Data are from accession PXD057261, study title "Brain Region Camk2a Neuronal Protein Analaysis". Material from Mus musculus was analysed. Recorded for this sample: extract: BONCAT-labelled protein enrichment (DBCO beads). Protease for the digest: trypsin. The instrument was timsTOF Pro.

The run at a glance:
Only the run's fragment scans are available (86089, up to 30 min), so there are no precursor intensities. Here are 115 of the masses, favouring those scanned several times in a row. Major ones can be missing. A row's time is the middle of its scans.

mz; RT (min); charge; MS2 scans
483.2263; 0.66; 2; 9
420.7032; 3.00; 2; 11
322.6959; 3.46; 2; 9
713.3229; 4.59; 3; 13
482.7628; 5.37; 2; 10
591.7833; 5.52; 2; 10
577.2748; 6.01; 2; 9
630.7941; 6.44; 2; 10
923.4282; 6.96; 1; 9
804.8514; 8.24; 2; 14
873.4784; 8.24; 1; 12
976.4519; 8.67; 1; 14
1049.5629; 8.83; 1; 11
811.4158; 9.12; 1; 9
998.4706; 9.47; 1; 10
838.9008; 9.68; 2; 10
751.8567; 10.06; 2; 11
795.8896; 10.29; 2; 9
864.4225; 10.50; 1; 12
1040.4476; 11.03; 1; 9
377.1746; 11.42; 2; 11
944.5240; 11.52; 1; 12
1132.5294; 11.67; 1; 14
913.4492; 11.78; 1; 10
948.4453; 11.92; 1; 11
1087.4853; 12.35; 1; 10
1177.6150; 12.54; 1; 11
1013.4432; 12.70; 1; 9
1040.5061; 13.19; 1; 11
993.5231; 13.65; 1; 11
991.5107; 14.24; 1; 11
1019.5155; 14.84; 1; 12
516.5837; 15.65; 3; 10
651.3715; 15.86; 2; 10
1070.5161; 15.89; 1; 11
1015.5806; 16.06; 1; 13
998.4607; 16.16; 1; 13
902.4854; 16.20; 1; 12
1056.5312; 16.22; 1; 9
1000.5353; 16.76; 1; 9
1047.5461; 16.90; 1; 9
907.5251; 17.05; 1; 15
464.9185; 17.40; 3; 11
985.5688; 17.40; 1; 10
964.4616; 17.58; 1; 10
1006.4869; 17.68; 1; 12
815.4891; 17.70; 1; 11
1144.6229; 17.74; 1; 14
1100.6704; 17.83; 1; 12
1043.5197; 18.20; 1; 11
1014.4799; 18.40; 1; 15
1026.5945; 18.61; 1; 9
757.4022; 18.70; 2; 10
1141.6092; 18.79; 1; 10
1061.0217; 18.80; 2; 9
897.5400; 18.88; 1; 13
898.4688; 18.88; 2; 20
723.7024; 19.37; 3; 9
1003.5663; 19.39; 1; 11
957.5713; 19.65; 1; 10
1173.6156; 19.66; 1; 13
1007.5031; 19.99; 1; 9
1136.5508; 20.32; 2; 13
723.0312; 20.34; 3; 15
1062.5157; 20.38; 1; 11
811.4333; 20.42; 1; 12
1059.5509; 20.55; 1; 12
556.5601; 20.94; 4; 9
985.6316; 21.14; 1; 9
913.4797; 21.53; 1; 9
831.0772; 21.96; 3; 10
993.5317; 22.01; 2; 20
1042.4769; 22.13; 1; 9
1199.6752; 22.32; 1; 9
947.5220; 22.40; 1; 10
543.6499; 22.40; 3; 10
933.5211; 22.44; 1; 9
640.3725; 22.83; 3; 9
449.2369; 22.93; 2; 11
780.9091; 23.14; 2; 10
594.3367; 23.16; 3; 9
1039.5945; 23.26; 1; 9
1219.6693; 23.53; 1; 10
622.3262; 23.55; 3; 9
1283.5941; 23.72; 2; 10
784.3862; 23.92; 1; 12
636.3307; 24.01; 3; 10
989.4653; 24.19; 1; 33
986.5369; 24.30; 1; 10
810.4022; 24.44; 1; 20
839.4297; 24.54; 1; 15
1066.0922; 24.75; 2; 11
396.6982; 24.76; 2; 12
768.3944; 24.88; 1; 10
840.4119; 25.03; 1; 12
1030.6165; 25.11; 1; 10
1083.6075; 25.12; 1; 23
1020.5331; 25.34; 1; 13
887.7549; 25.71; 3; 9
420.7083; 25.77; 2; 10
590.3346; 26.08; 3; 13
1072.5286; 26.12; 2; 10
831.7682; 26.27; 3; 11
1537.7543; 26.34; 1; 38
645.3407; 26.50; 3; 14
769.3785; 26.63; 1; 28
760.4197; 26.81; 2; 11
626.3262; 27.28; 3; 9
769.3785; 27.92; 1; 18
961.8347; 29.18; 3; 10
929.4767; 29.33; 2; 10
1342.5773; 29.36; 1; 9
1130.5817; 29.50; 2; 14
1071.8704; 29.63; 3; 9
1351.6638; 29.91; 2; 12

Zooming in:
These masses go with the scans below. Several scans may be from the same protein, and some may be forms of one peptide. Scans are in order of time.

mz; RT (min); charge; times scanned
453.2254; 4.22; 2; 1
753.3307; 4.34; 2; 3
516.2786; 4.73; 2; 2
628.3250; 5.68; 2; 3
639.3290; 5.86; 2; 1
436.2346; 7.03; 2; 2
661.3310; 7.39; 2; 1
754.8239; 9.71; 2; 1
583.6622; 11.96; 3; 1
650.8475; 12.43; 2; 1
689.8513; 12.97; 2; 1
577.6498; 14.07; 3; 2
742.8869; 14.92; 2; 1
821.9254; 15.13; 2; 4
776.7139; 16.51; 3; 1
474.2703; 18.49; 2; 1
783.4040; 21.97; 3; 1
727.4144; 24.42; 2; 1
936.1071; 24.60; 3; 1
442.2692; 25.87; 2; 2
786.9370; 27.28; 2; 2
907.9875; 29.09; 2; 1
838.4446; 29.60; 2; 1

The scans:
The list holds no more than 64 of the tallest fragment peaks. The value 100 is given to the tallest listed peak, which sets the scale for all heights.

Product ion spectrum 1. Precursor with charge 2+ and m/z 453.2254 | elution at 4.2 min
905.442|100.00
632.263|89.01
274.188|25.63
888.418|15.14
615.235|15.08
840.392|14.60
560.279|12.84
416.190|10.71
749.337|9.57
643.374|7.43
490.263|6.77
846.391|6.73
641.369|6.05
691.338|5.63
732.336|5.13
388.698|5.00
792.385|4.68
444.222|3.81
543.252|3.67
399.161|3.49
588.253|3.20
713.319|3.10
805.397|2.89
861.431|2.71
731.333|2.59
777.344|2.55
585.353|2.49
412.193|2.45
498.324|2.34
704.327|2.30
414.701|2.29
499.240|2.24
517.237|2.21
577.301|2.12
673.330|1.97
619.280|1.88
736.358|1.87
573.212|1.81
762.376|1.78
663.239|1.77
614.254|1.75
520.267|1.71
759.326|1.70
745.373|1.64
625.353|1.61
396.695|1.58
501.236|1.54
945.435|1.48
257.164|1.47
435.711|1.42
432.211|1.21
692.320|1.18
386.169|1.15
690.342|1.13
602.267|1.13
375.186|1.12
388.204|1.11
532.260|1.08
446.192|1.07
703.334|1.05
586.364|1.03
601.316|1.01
Ion assignments:
y2-NH3	257.164
y2	274.188
b4-NH3	399.161
b4	416.190
prec-H2O 2+	444.222
y4	490.263
b5	517.237
b6-H2O	614.254
b6-NH3	615.235
b6	632.263
y6	692.320
a7	703.334
b7-H2O	713.319
b7	731.333
y7	749.337
prec	905.442
Best match: RGSDTDVR - secure

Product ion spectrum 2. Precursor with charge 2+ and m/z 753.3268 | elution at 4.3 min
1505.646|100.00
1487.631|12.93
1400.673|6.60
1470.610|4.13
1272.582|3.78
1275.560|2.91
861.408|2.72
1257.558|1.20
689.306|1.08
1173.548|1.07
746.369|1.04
Ion assignments:
y6	746.369
y7	861.408
y11-H2O	1257.558
y11	1275.560
prec	1505.646
Best match: ETNGNEDEEGRQK - probable

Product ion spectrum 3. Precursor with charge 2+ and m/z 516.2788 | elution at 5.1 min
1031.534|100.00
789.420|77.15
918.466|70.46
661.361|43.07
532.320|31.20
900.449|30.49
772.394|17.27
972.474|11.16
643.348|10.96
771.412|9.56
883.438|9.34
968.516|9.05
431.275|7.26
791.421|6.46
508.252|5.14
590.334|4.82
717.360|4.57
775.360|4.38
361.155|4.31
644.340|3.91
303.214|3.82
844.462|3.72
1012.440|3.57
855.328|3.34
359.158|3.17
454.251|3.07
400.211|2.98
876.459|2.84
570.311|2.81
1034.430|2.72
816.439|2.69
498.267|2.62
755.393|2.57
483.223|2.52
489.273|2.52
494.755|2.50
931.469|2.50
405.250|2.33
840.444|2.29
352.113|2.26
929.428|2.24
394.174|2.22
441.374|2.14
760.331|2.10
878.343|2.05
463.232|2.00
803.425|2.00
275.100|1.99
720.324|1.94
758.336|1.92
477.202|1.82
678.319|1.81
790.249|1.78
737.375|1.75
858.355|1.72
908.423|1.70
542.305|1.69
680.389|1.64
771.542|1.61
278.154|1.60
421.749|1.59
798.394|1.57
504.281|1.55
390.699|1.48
Ion assignments:
y2	303.214
int. QET	359.158
y3	431.275
y4	532.320
y5-H2O	643.348
y5-NH3	644.340
y5	661.361
y6-H2O	771.412
y6-NH3	772.394
y6	789.420
y7-H2O	900.449
y7	918.466
Best match: IEQETQKR - secure

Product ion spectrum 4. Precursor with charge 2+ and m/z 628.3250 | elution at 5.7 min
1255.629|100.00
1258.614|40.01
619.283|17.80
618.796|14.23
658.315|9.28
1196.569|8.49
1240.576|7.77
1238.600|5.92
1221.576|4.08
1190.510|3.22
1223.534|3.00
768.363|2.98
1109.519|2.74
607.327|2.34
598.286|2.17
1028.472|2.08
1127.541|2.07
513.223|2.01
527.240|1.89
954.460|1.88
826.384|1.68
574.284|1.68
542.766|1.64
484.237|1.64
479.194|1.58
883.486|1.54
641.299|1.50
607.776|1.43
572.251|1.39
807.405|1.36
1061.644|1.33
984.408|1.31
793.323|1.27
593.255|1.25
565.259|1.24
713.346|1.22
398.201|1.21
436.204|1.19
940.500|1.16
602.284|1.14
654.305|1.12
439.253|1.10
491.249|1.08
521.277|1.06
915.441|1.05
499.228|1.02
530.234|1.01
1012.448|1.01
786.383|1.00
Ion assignments:
y6	658.315
y7-H2O	768.363
y9	1028.472
b10	1109.519
y10	1127.541
prec	1255.629
Best match: KVNQQPNANDK - probable

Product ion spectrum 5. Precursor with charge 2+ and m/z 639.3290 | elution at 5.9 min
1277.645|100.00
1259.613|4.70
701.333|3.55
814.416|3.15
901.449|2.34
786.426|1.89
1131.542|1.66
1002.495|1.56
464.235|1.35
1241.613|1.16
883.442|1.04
Ion assignments:
y4	464.235
b6	701.333
a7	786.426
b7	814.416
b8-H2O	883.442
b8	901.449
b9	1002.495
b10	1131.542
prec	1277.645
Best match: RNQSSQISTEK - probable

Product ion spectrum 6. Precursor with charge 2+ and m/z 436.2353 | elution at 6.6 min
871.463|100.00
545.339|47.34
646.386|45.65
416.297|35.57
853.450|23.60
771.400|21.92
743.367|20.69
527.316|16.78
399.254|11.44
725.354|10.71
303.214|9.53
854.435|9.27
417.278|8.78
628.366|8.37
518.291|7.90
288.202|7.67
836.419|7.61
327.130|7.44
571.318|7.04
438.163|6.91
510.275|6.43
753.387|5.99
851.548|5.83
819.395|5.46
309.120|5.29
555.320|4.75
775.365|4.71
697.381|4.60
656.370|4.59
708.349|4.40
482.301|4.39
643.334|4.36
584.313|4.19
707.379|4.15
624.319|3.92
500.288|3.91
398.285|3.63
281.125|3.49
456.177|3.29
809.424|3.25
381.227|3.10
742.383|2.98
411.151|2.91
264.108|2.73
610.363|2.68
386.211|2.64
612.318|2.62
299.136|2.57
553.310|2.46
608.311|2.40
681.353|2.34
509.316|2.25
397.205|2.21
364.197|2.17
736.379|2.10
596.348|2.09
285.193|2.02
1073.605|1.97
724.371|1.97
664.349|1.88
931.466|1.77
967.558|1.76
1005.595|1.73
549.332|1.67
Ion assignments:
a3	299.136
y2	303.214
b3-H2O	309.120
b3	327.130
y3-H2O	398.285
y3	416.297
b4-H2O	438.163
b4	456.177
y4	545.339
y5-H2O	628.366
y5	646.386
b6	725.354
prec	871.463
Best match: (-17.03)-QNTELRK - secure

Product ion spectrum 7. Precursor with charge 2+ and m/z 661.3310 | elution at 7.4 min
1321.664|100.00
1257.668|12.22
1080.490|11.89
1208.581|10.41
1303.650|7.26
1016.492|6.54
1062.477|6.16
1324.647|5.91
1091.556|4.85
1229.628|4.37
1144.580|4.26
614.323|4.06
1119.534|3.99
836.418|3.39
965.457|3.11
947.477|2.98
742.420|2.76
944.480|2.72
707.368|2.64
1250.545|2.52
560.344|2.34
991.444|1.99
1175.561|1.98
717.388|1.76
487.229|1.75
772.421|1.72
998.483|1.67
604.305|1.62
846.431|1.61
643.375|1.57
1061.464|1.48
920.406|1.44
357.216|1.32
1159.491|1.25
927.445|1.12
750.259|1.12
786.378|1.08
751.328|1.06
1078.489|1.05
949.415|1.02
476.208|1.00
Ion assignments:
b3	357.216
y6	560.344
y7-CH4SO	643.375
y7	707.368
y8-CH4SO	772.421
y8	836.418
b8	920.406
b9-CH4SO	927.445
y9	965.457
b9	991.444
b10-CH4SO	998.483
y10-CH4SO	1016.492
b10	1062.477
y10	1080.490
y11-CH4SO	1144.580
b11	1175.561
y11	1208.581
prec	1321.664
Best match: LKDEEM(+15.99)SAAAIK - probable

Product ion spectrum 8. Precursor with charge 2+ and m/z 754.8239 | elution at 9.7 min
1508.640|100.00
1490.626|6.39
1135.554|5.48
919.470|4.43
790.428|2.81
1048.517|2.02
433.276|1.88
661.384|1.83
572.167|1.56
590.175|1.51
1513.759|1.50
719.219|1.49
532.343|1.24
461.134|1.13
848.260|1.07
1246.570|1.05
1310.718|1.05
Ion assignments:
y4	433.276
b4	461.134
y5	532.343
b5-H2O	572.167
b5	590.175
y6	661.384
b6	719.219
y7	790.428
b7	848.260
y8	919.470
y9	1048.517
y10	1135.554
y11-H2O	1246.570
prec	1508.640
Best match: C(+39.99)TESEEEEVTKGK - favoured

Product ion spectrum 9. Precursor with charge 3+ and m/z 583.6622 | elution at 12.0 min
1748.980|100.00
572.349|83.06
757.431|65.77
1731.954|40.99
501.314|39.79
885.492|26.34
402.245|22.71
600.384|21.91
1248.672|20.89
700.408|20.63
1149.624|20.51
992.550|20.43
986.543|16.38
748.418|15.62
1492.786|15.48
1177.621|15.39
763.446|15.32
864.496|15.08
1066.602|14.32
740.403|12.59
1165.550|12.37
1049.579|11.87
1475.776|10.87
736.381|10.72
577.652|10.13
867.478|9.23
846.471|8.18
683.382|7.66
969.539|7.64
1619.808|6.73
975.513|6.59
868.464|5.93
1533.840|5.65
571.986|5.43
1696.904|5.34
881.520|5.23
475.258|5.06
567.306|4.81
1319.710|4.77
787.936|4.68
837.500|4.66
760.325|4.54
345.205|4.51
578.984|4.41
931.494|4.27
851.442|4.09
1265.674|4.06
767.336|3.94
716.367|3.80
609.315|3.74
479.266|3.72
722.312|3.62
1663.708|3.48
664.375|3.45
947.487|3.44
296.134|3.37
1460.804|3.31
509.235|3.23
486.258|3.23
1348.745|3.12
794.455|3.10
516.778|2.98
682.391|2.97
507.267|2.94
Ion assignments:
y3	402.245
b4	501.314
b9-NH3 2+	516.778
y5	572.349
prec-H2O 3+	577.652
b5	600.384
y6-NH3	683.382
y6	700.408
y7-NH3	740.403
y7	757.431
b6	763.446
b14 2+	787.936
b7	864.496
y8-NH3	868.464
y8	885.492
b8-NH3	975.513
y9	986.543
b8	992.550
b9	1049.579
b10	1177.621
b11	1248.672
b13	1460.804
y13-NH3	1475.776
y13	1492.786
prec	1748.980
Best match: KKPFVYTQGQAVLNR - secure

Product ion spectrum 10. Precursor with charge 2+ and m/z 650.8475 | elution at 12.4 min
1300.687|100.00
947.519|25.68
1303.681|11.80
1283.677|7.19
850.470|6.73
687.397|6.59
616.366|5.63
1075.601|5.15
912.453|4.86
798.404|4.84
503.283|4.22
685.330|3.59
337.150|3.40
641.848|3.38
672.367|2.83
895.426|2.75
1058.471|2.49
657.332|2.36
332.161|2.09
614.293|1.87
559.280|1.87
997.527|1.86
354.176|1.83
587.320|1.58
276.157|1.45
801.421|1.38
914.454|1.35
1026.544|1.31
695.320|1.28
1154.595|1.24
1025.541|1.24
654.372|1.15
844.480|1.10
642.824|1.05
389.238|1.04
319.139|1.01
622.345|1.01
Ion assignments:
y2	276.157
int. PYA	332.161
b3-NH3	337.150
b3	354.176
y3	389.238
y4	503.283
b5	614.293
y5	616.366
prec-H2O 2+	641.848
a6	657.332
int. PYALNL	672.367
b6	685.330
y6	687.397
b7	798.404
y7	850.470
b8-NH3	895.426
b8	912.453
y8	947.519
b9	1025.541
b9 iso1	1026.544
y9	1075.601
b10	1154.595
prec	1300.687
Best match: (-18.01)-ENKPYALNLEK - favoured

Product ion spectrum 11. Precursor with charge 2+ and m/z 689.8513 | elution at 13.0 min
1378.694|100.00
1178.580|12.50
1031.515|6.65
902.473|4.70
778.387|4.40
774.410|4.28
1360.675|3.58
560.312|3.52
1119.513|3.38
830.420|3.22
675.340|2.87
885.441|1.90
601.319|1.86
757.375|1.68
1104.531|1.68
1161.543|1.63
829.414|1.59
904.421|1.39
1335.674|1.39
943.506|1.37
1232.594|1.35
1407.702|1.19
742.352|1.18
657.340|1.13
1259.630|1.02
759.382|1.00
Ion assignments:
y4	560.312
y5-H2O	657.340
y5	675.340
y6-NH3	757.375
y6	774.410
y7-NH3	885.441
y7	902.473
y8	1031.515
b9	1104.531
y9-NH3	1161.543
y9	1178.580
b10	1232.594
prec	1378.694
Best match: SLFEQVDREQK - secure

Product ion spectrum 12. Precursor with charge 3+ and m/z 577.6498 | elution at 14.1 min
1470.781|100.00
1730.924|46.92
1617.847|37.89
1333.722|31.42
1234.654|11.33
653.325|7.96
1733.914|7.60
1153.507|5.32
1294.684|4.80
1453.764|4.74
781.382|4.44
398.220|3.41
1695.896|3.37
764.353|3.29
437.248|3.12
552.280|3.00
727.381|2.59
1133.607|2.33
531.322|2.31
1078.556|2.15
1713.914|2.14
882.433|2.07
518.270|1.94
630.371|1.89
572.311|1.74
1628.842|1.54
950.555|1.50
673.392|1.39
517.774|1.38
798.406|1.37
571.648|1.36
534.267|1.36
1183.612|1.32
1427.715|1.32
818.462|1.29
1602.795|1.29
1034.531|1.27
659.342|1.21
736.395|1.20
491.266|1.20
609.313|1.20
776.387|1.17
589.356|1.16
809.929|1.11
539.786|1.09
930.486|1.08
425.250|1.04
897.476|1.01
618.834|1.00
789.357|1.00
Ion assignments:
b3	398.220
y3	437.248
y4-H2O	534.267
y9 2+	539.786
y4	552.280
prec-H2O 3+	571.648
y10-NH3 2+	609.313
y5	653.325
y12-NH3 2+	727.381
y6-NH3	764.353
y6	781.382
y7	882.433
b8	950.555
y9	1078.556
y10	1234.654
b11	1294.684
y11	1333.722
y12-NH3	1453.764
y12	1470.781
y13	1617.847
prec	1730.924
Best match: LFHVRPVTQTDVYR - secure

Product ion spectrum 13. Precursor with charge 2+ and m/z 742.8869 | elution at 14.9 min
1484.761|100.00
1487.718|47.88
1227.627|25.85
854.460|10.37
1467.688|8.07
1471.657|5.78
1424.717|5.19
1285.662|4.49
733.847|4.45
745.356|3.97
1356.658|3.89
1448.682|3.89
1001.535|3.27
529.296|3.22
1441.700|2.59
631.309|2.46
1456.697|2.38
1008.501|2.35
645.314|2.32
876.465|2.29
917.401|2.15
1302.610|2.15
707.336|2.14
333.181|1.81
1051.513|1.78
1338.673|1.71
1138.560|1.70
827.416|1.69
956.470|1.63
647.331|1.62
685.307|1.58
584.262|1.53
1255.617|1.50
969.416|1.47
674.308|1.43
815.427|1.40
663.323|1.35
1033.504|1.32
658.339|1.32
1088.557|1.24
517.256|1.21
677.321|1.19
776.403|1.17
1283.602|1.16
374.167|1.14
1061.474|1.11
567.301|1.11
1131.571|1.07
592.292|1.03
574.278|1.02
Ion assignments:
y3	333.181
y5	529.296
b5	631.309
y6	658.339
b7	827.416
y8	854.460
b8	956.470
y9	1001.535
y11	1227.627
b12	1338.673
y12	1356.658
prec	1484.761
Best match: KEPEFPVEPVGEK - secure

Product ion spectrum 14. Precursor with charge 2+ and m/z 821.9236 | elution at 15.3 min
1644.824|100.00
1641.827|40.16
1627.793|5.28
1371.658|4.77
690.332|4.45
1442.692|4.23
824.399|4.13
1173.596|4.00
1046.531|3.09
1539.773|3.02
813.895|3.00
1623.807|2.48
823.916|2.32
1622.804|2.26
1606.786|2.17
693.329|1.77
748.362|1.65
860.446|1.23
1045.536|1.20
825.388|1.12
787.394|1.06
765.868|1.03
Ion assignments:
y5	690.332
b8	825.388
y11	1371.658
y12	1442.692
Best match: ISAPTPEEKEDWIK - probable

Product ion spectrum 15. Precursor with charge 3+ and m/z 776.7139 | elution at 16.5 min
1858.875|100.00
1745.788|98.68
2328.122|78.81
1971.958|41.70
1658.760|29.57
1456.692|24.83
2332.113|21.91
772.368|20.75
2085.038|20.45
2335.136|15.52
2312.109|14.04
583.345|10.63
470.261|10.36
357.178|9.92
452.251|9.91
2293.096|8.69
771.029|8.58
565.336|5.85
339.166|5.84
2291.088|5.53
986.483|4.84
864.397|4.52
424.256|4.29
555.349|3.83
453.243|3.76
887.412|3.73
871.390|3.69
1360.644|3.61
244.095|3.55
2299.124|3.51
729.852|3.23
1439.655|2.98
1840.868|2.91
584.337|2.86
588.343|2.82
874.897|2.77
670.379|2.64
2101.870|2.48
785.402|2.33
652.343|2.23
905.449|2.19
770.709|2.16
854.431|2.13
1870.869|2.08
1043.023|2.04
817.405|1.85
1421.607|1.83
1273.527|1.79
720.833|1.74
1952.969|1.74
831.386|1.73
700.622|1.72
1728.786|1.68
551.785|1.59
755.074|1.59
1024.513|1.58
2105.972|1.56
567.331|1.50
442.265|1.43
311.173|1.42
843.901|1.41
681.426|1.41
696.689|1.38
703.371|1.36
Ion assignments:
b2	244.095
b3-H2O	339.166
b3	357.178
a4	442.265
b4-H2O	452.251
b4	470.261
y9 2+	551.785
a5	555.349
b5-H2O	565.336
b5	583.345
y5	588.343
b6	670.379
y6	703.371
prec-H2O 3+	770.709
prec-NH3 3+	771.029
y13 2+	772.368
b7	785.402
y7	817.405
b8-H2O	854.431
y15-H2O 2+	864.397
y17 2+	986.483
y18 2+	1043.023
y12-NH3	1439.655
y12	1456.692
y14	1658.760
y15	1745.788
y16-H2O	1840.868
y16	1858.875
y17	1971.958
y18	2085.038
prec	2328.122
Best match: ENLLLSDSPPC(+57.02)RENDAIQTR - secure

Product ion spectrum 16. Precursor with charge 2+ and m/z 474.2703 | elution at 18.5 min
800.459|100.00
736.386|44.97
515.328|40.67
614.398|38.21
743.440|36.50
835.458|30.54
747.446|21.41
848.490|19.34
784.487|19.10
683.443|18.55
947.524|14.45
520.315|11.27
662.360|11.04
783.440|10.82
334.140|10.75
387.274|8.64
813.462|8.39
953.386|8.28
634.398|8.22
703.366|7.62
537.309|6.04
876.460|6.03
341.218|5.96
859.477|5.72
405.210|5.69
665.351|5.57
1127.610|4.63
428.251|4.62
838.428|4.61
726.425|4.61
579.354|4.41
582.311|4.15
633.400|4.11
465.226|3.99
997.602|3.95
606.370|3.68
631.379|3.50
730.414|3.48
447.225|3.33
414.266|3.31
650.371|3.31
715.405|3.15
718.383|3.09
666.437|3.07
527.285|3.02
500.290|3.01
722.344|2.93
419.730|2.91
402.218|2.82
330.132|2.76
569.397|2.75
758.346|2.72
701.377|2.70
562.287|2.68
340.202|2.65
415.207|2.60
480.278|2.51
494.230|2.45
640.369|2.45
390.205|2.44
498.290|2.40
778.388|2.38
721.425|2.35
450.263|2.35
Ion assignments:
b3	334.140
int. VQL	341.218
y3	387.274
y4	515.328
y5	614.398
y6-NH3	726.425
y6	743.440
y7-NH3	783.440
y7	800.459
prec	947.524
Best match: FGEVQLVR - secure

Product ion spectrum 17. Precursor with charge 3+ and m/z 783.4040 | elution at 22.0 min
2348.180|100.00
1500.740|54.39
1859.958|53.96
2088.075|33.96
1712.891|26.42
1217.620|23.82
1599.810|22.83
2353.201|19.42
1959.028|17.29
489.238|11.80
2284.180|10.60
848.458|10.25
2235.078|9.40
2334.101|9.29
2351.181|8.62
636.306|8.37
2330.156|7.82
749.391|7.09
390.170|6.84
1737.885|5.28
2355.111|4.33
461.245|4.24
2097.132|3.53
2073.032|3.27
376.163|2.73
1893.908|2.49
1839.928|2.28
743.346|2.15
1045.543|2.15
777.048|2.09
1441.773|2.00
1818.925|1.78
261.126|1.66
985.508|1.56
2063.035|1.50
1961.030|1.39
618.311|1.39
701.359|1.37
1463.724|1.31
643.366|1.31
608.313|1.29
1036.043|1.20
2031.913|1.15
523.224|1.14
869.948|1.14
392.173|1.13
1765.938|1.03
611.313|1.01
Ion assignments:
b2	261.126
b3	390.170
a4	461.245
b4	489.238
int. M(+15.99)EVF	523.224
a5	608.313
b5	636.306
b6	749.391
b7	848.458
y9	1217.620
y12	1500.740
y13	1599.810
y14	1712.891
y15	1859.958
y16	1959.028
y17	2088.075
prec	2348.180
Best match: IM(+15.99)EVFLVPADPQC(+57.02)RPIQYR - probable

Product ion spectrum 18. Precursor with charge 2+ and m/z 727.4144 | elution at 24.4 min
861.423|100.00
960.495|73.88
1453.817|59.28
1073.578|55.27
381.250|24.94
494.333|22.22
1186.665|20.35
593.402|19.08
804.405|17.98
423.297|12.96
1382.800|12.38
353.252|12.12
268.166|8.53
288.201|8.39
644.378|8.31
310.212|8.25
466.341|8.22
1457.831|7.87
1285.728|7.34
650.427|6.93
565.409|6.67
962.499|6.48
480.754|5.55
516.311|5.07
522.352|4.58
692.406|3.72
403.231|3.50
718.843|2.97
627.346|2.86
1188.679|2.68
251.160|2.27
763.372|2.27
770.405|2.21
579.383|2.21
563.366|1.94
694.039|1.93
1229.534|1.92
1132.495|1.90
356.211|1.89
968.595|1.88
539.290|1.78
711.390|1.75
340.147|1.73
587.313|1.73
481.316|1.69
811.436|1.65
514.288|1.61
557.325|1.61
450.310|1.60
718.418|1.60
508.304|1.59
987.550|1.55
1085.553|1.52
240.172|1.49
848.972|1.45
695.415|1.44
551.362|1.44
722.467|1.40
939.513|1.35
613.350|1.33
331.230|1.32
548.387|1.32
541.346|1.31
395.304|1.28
Ion assignments:
a3	240.172
b3	268.166
y2	288.201
int. PVI	310.212
b4	381.250
y3	403.231
int. PVIL	423.297
a5	466.341
y8 2+	480.754
b5	494.333
y4	516.311
a6	565.409
int. PVILVG	579.383
b6	593.402
y5-NH3	627.346
y5	644.378
b7	650.427
prec-H2O 2+	718.418
y6	804.405
y7	861.423
y8	960.495
y9	1073.578
y10	1186.665
y11	1285.728
y12	1382.800
prec	1453.817
Best match: APVILVGC(+57.02)QLDLR - secure

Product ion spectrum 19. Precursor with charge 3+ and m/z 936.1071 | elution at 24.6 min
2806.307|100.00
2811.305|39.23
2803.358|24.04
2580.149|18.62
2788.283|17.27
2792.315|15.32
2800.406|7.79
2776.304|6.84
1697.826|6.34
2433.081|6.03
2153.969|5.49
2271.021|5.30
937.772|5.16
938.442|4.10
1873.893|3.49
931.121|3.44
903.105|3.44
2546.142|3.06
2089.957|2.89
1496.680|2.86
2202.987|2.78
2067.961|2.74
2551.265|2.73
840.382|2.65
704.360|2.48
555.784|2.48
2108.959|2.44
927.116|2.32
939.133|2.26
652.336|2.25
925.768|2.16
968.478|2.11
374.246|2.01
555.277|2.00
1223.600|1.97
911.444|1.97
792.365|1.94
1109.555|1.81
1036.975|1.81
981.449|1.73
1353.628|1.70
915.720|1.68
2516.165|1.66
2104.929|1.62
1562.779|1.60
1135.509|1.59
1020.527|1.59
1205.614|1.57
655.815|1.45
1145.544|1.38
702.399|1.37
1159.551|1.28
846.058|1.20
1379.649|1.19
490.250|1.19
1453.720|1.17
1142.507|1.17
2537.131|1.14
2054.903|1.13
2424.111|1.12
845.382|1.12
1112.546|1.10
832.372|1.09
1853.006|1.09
Ion assignments:
b3	374.246
y4	490.250
y9 2+	555.277
y9 2+ iso1	555.784
b5	652.336
y11 2+	655.815
y6	702.399
b13 2+	792.365
b14-H2O 2+	840.382
y9	1109.555
y19 2+	1135.509
y10	1223.600
b12	1496.680
y17	2067.961
b17	2104.929
y20	2433.081
y21	2580.149
prec	2806.307
Best match: ILFYDSEQDKEQSNPYM(+15.99)VLDIDK - probable

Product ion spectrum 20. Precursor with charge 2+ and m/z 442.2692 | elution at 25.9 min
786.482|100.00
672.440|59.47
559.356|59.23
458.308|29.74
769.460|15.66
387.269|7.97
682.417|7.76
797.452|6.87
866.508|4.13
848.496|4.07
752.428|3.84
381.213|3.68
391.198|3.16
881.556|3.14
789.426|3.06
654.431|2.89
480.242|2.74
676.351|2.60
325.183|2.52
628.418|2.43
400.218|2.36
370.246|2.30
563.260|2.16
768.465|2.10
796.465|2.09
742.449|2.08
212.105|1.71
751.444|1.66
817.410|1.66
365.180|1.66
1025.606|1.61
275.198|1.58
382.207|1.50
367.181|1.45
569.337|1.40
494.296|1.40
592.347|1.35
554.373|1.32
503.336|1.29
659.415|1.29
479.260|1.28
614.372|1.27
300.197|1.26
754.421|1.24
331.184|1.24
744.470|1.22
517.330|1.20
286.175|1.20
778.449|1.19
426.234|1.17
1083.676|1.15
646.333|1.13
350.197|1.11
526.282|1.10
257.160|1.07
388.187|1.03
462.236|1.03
Ion assignments:
b2	212.105
y2-NH3	257.160
int. LTA	286.175
b3	325.183
y3-NH3	370.246
y3	387.269
int. NLTA	400.218
b4	426.234
y4	458.308
b5-H2O	479.260
b5-NH3	480.242
y5	559.356
b6-H2O	592.347
y6-H2O	654.431
y6	672.440
y7-H2O	768.465
y7-NH3	769.460
y7	786.482
Best match: PNLTALVR - secure

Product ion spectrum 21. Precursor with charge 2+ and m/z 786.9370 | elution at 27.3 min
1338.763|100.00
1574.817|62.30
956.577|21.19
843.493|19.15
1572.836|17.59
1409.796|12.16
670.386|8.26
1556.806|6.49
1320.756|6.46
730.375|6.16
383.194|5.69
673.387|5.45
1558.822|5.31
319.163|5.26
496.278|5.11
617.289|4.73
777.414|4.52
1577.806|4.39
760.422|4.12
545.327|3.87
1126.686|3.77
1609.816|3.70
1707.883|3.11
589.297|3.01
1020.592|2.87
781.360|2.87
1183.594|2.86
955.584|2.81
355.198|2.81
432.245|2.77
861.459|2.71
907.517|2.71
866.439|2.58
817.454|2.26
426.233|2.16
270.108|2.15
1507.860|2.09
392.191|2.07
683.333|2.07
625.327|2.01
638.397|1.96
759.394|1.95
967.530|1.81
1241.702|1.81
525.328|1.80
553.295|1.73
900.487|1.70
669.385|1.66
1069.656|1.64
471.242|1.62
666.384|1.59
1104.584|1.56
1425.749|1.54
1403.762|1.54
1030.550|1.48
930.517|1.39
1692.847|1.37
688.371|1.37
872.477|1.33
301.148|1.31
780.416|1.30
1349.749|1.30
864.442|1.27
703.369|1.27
Ion assignments:
y4	432.245
b5	617.289
b6	730.375
y8	843.493
y9	956.577
y10	1069.656
Best match: (+42.01)-AFQDLIIQIGSLGR - uncertain

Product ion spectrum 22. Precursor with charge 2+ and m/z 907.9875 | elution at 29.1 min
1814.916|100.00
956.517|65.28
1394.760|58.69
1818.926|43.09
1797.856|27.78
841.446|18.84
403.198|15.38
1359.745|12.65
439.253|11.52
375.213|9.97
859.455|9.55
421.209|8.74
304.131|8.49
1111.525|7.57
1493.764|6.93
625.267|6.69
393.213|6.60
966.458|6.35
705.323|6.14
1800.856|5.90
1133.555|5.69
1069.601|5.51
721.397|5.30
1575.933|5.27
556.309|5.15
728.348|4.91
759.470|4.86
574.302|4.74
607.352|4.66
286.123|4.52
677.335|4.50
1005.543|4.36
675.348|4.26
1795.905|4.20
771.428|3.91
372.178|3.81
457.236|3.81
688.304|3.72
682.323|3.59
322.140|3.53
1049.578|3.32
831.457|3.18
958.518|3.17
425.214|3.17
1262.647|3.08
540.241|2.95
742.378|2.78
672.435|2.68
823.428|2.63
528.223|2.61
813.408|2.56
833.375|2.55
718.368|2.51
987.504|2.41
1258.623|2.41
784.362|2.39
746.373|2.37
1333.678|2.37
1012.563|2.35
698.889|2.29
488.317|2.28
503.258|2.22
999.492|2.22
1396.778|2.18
Ion assignments:
b3-H2O	304.131
b3	322.140
a4	393.213
b4-H2O	403.198
b4	421.209
int. PDLI	439.253
y4	503.258
y5	574.302
y6	675.348
b7	746.373
a8	831.457
b8-H2O	841.446
b8	859.455
b9	956.517
y10	1069.601
y13	1394.760
Best match: FSSVPDLIPALTAAEQR - secure

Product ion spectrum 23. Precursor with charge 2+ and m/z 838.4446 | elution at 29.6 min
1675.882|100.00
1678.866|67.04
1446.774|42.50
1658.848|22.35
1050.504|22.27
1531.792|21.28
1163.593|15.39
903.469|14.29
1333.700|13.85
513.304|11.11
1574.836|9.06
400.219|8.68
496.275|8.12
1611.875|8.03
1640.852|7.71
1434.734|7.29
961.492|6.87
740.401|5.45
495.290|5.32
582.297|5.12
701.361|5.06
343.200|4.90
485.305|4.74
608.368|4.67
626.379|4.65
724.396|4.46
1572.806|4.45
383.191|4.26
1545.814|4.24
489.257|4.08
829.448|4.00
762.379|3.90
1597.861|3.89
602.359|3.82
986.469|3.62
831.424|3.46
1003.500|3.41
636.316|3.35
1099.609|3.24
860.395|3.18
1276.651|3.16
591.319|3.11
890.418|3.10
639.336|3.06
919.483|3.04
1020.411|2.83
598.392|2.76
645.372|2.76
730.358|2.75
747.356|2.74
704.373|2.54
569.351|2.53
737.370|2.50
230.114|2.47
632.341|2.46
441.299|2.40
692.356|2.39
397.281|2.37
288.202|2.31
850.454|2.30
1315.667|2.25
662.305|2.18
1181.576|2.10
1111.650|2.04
Ion assignments: -
Best match: no reliable match

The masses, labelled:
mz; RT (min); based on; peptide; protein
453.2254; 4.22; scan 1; RGSDTDVR; Rock2
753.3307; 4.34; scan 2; ETNGNEDEEGRQK; Ddx23
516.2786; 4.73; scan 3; IEQETQKR; Rock2
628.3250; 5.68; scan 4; KVNQQPNANDK; Usp14
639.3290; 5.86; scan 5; RNQSSQISTEK; Rock2
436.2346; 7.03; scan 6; (-17.03)-QNTELRK; Rock2
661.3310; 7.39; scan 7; LKDEEM(+15.99)SAAAIK; Rock2
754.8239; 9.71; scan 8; C(+39.99)TESEEEEVTKGK (uncertain); Usp14, if the peptide is right
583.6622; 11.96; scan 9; KKPFVYTQGQAVLNR; Rnpep
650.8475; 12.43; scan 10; (-18.01)-ENKPYALNLEK (uncertain); Scg2, if the peptide is right
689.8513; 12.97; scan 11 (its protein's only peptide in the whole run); SLFEQVDREQK; Dhrs1 (rests on one peptide)
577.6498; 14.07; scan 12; LFHVRPVTQTDVYR; Rock2
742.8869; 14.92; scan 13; KEPEFPVEPVGEK; Rock2
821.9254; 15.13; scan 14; ISAPTPEEKEDWIK; Cyth1
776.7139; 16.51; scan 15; ENLLLSDSPPC(+57.02)RENDAIQTR; Rock2
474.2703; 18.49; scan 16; FGEVQLVR; Rock2 (or a close relative)
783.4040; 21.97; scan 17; IM(+15.99)EVFLVPADPQC(+57.02)RPIQYR; Usp4
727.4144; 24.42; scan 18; APVILVGC(+57.02)QLDLR; Rhobtb2
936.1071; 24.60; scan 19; ILFYDSEQDKEQSNPYM(+15.99)VLDIDK; Rock2
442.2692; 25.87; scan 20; PNLTALVR; Lrrc4b
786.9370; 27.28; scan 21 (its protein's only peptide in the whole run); (+42.01)-AFQDLIIQIGSLGR (uncertain); Slc22a19, if the peptide is right (rests on one peptide)
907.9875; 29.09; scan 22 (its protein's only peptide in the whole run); FSSVPDLIPALTAAEQR; Ppp4r4 (rests on one peptide)
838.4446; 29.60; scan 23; no label; -

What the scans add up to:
- Scans 1, 3, 5, 6, 7, 12, 13, 15, 16 and 19: 10 peptides of Rho-associated protein kinase 2 (Rock2, P70336). These scans cover residues 103-110, 418-437, 546-556, 796-803, 844-850, 1006-1017, 1050-1057, 1182-1218 and 1240-1252 of its 1388 residues. 1 of the peptides could also come from a close relative.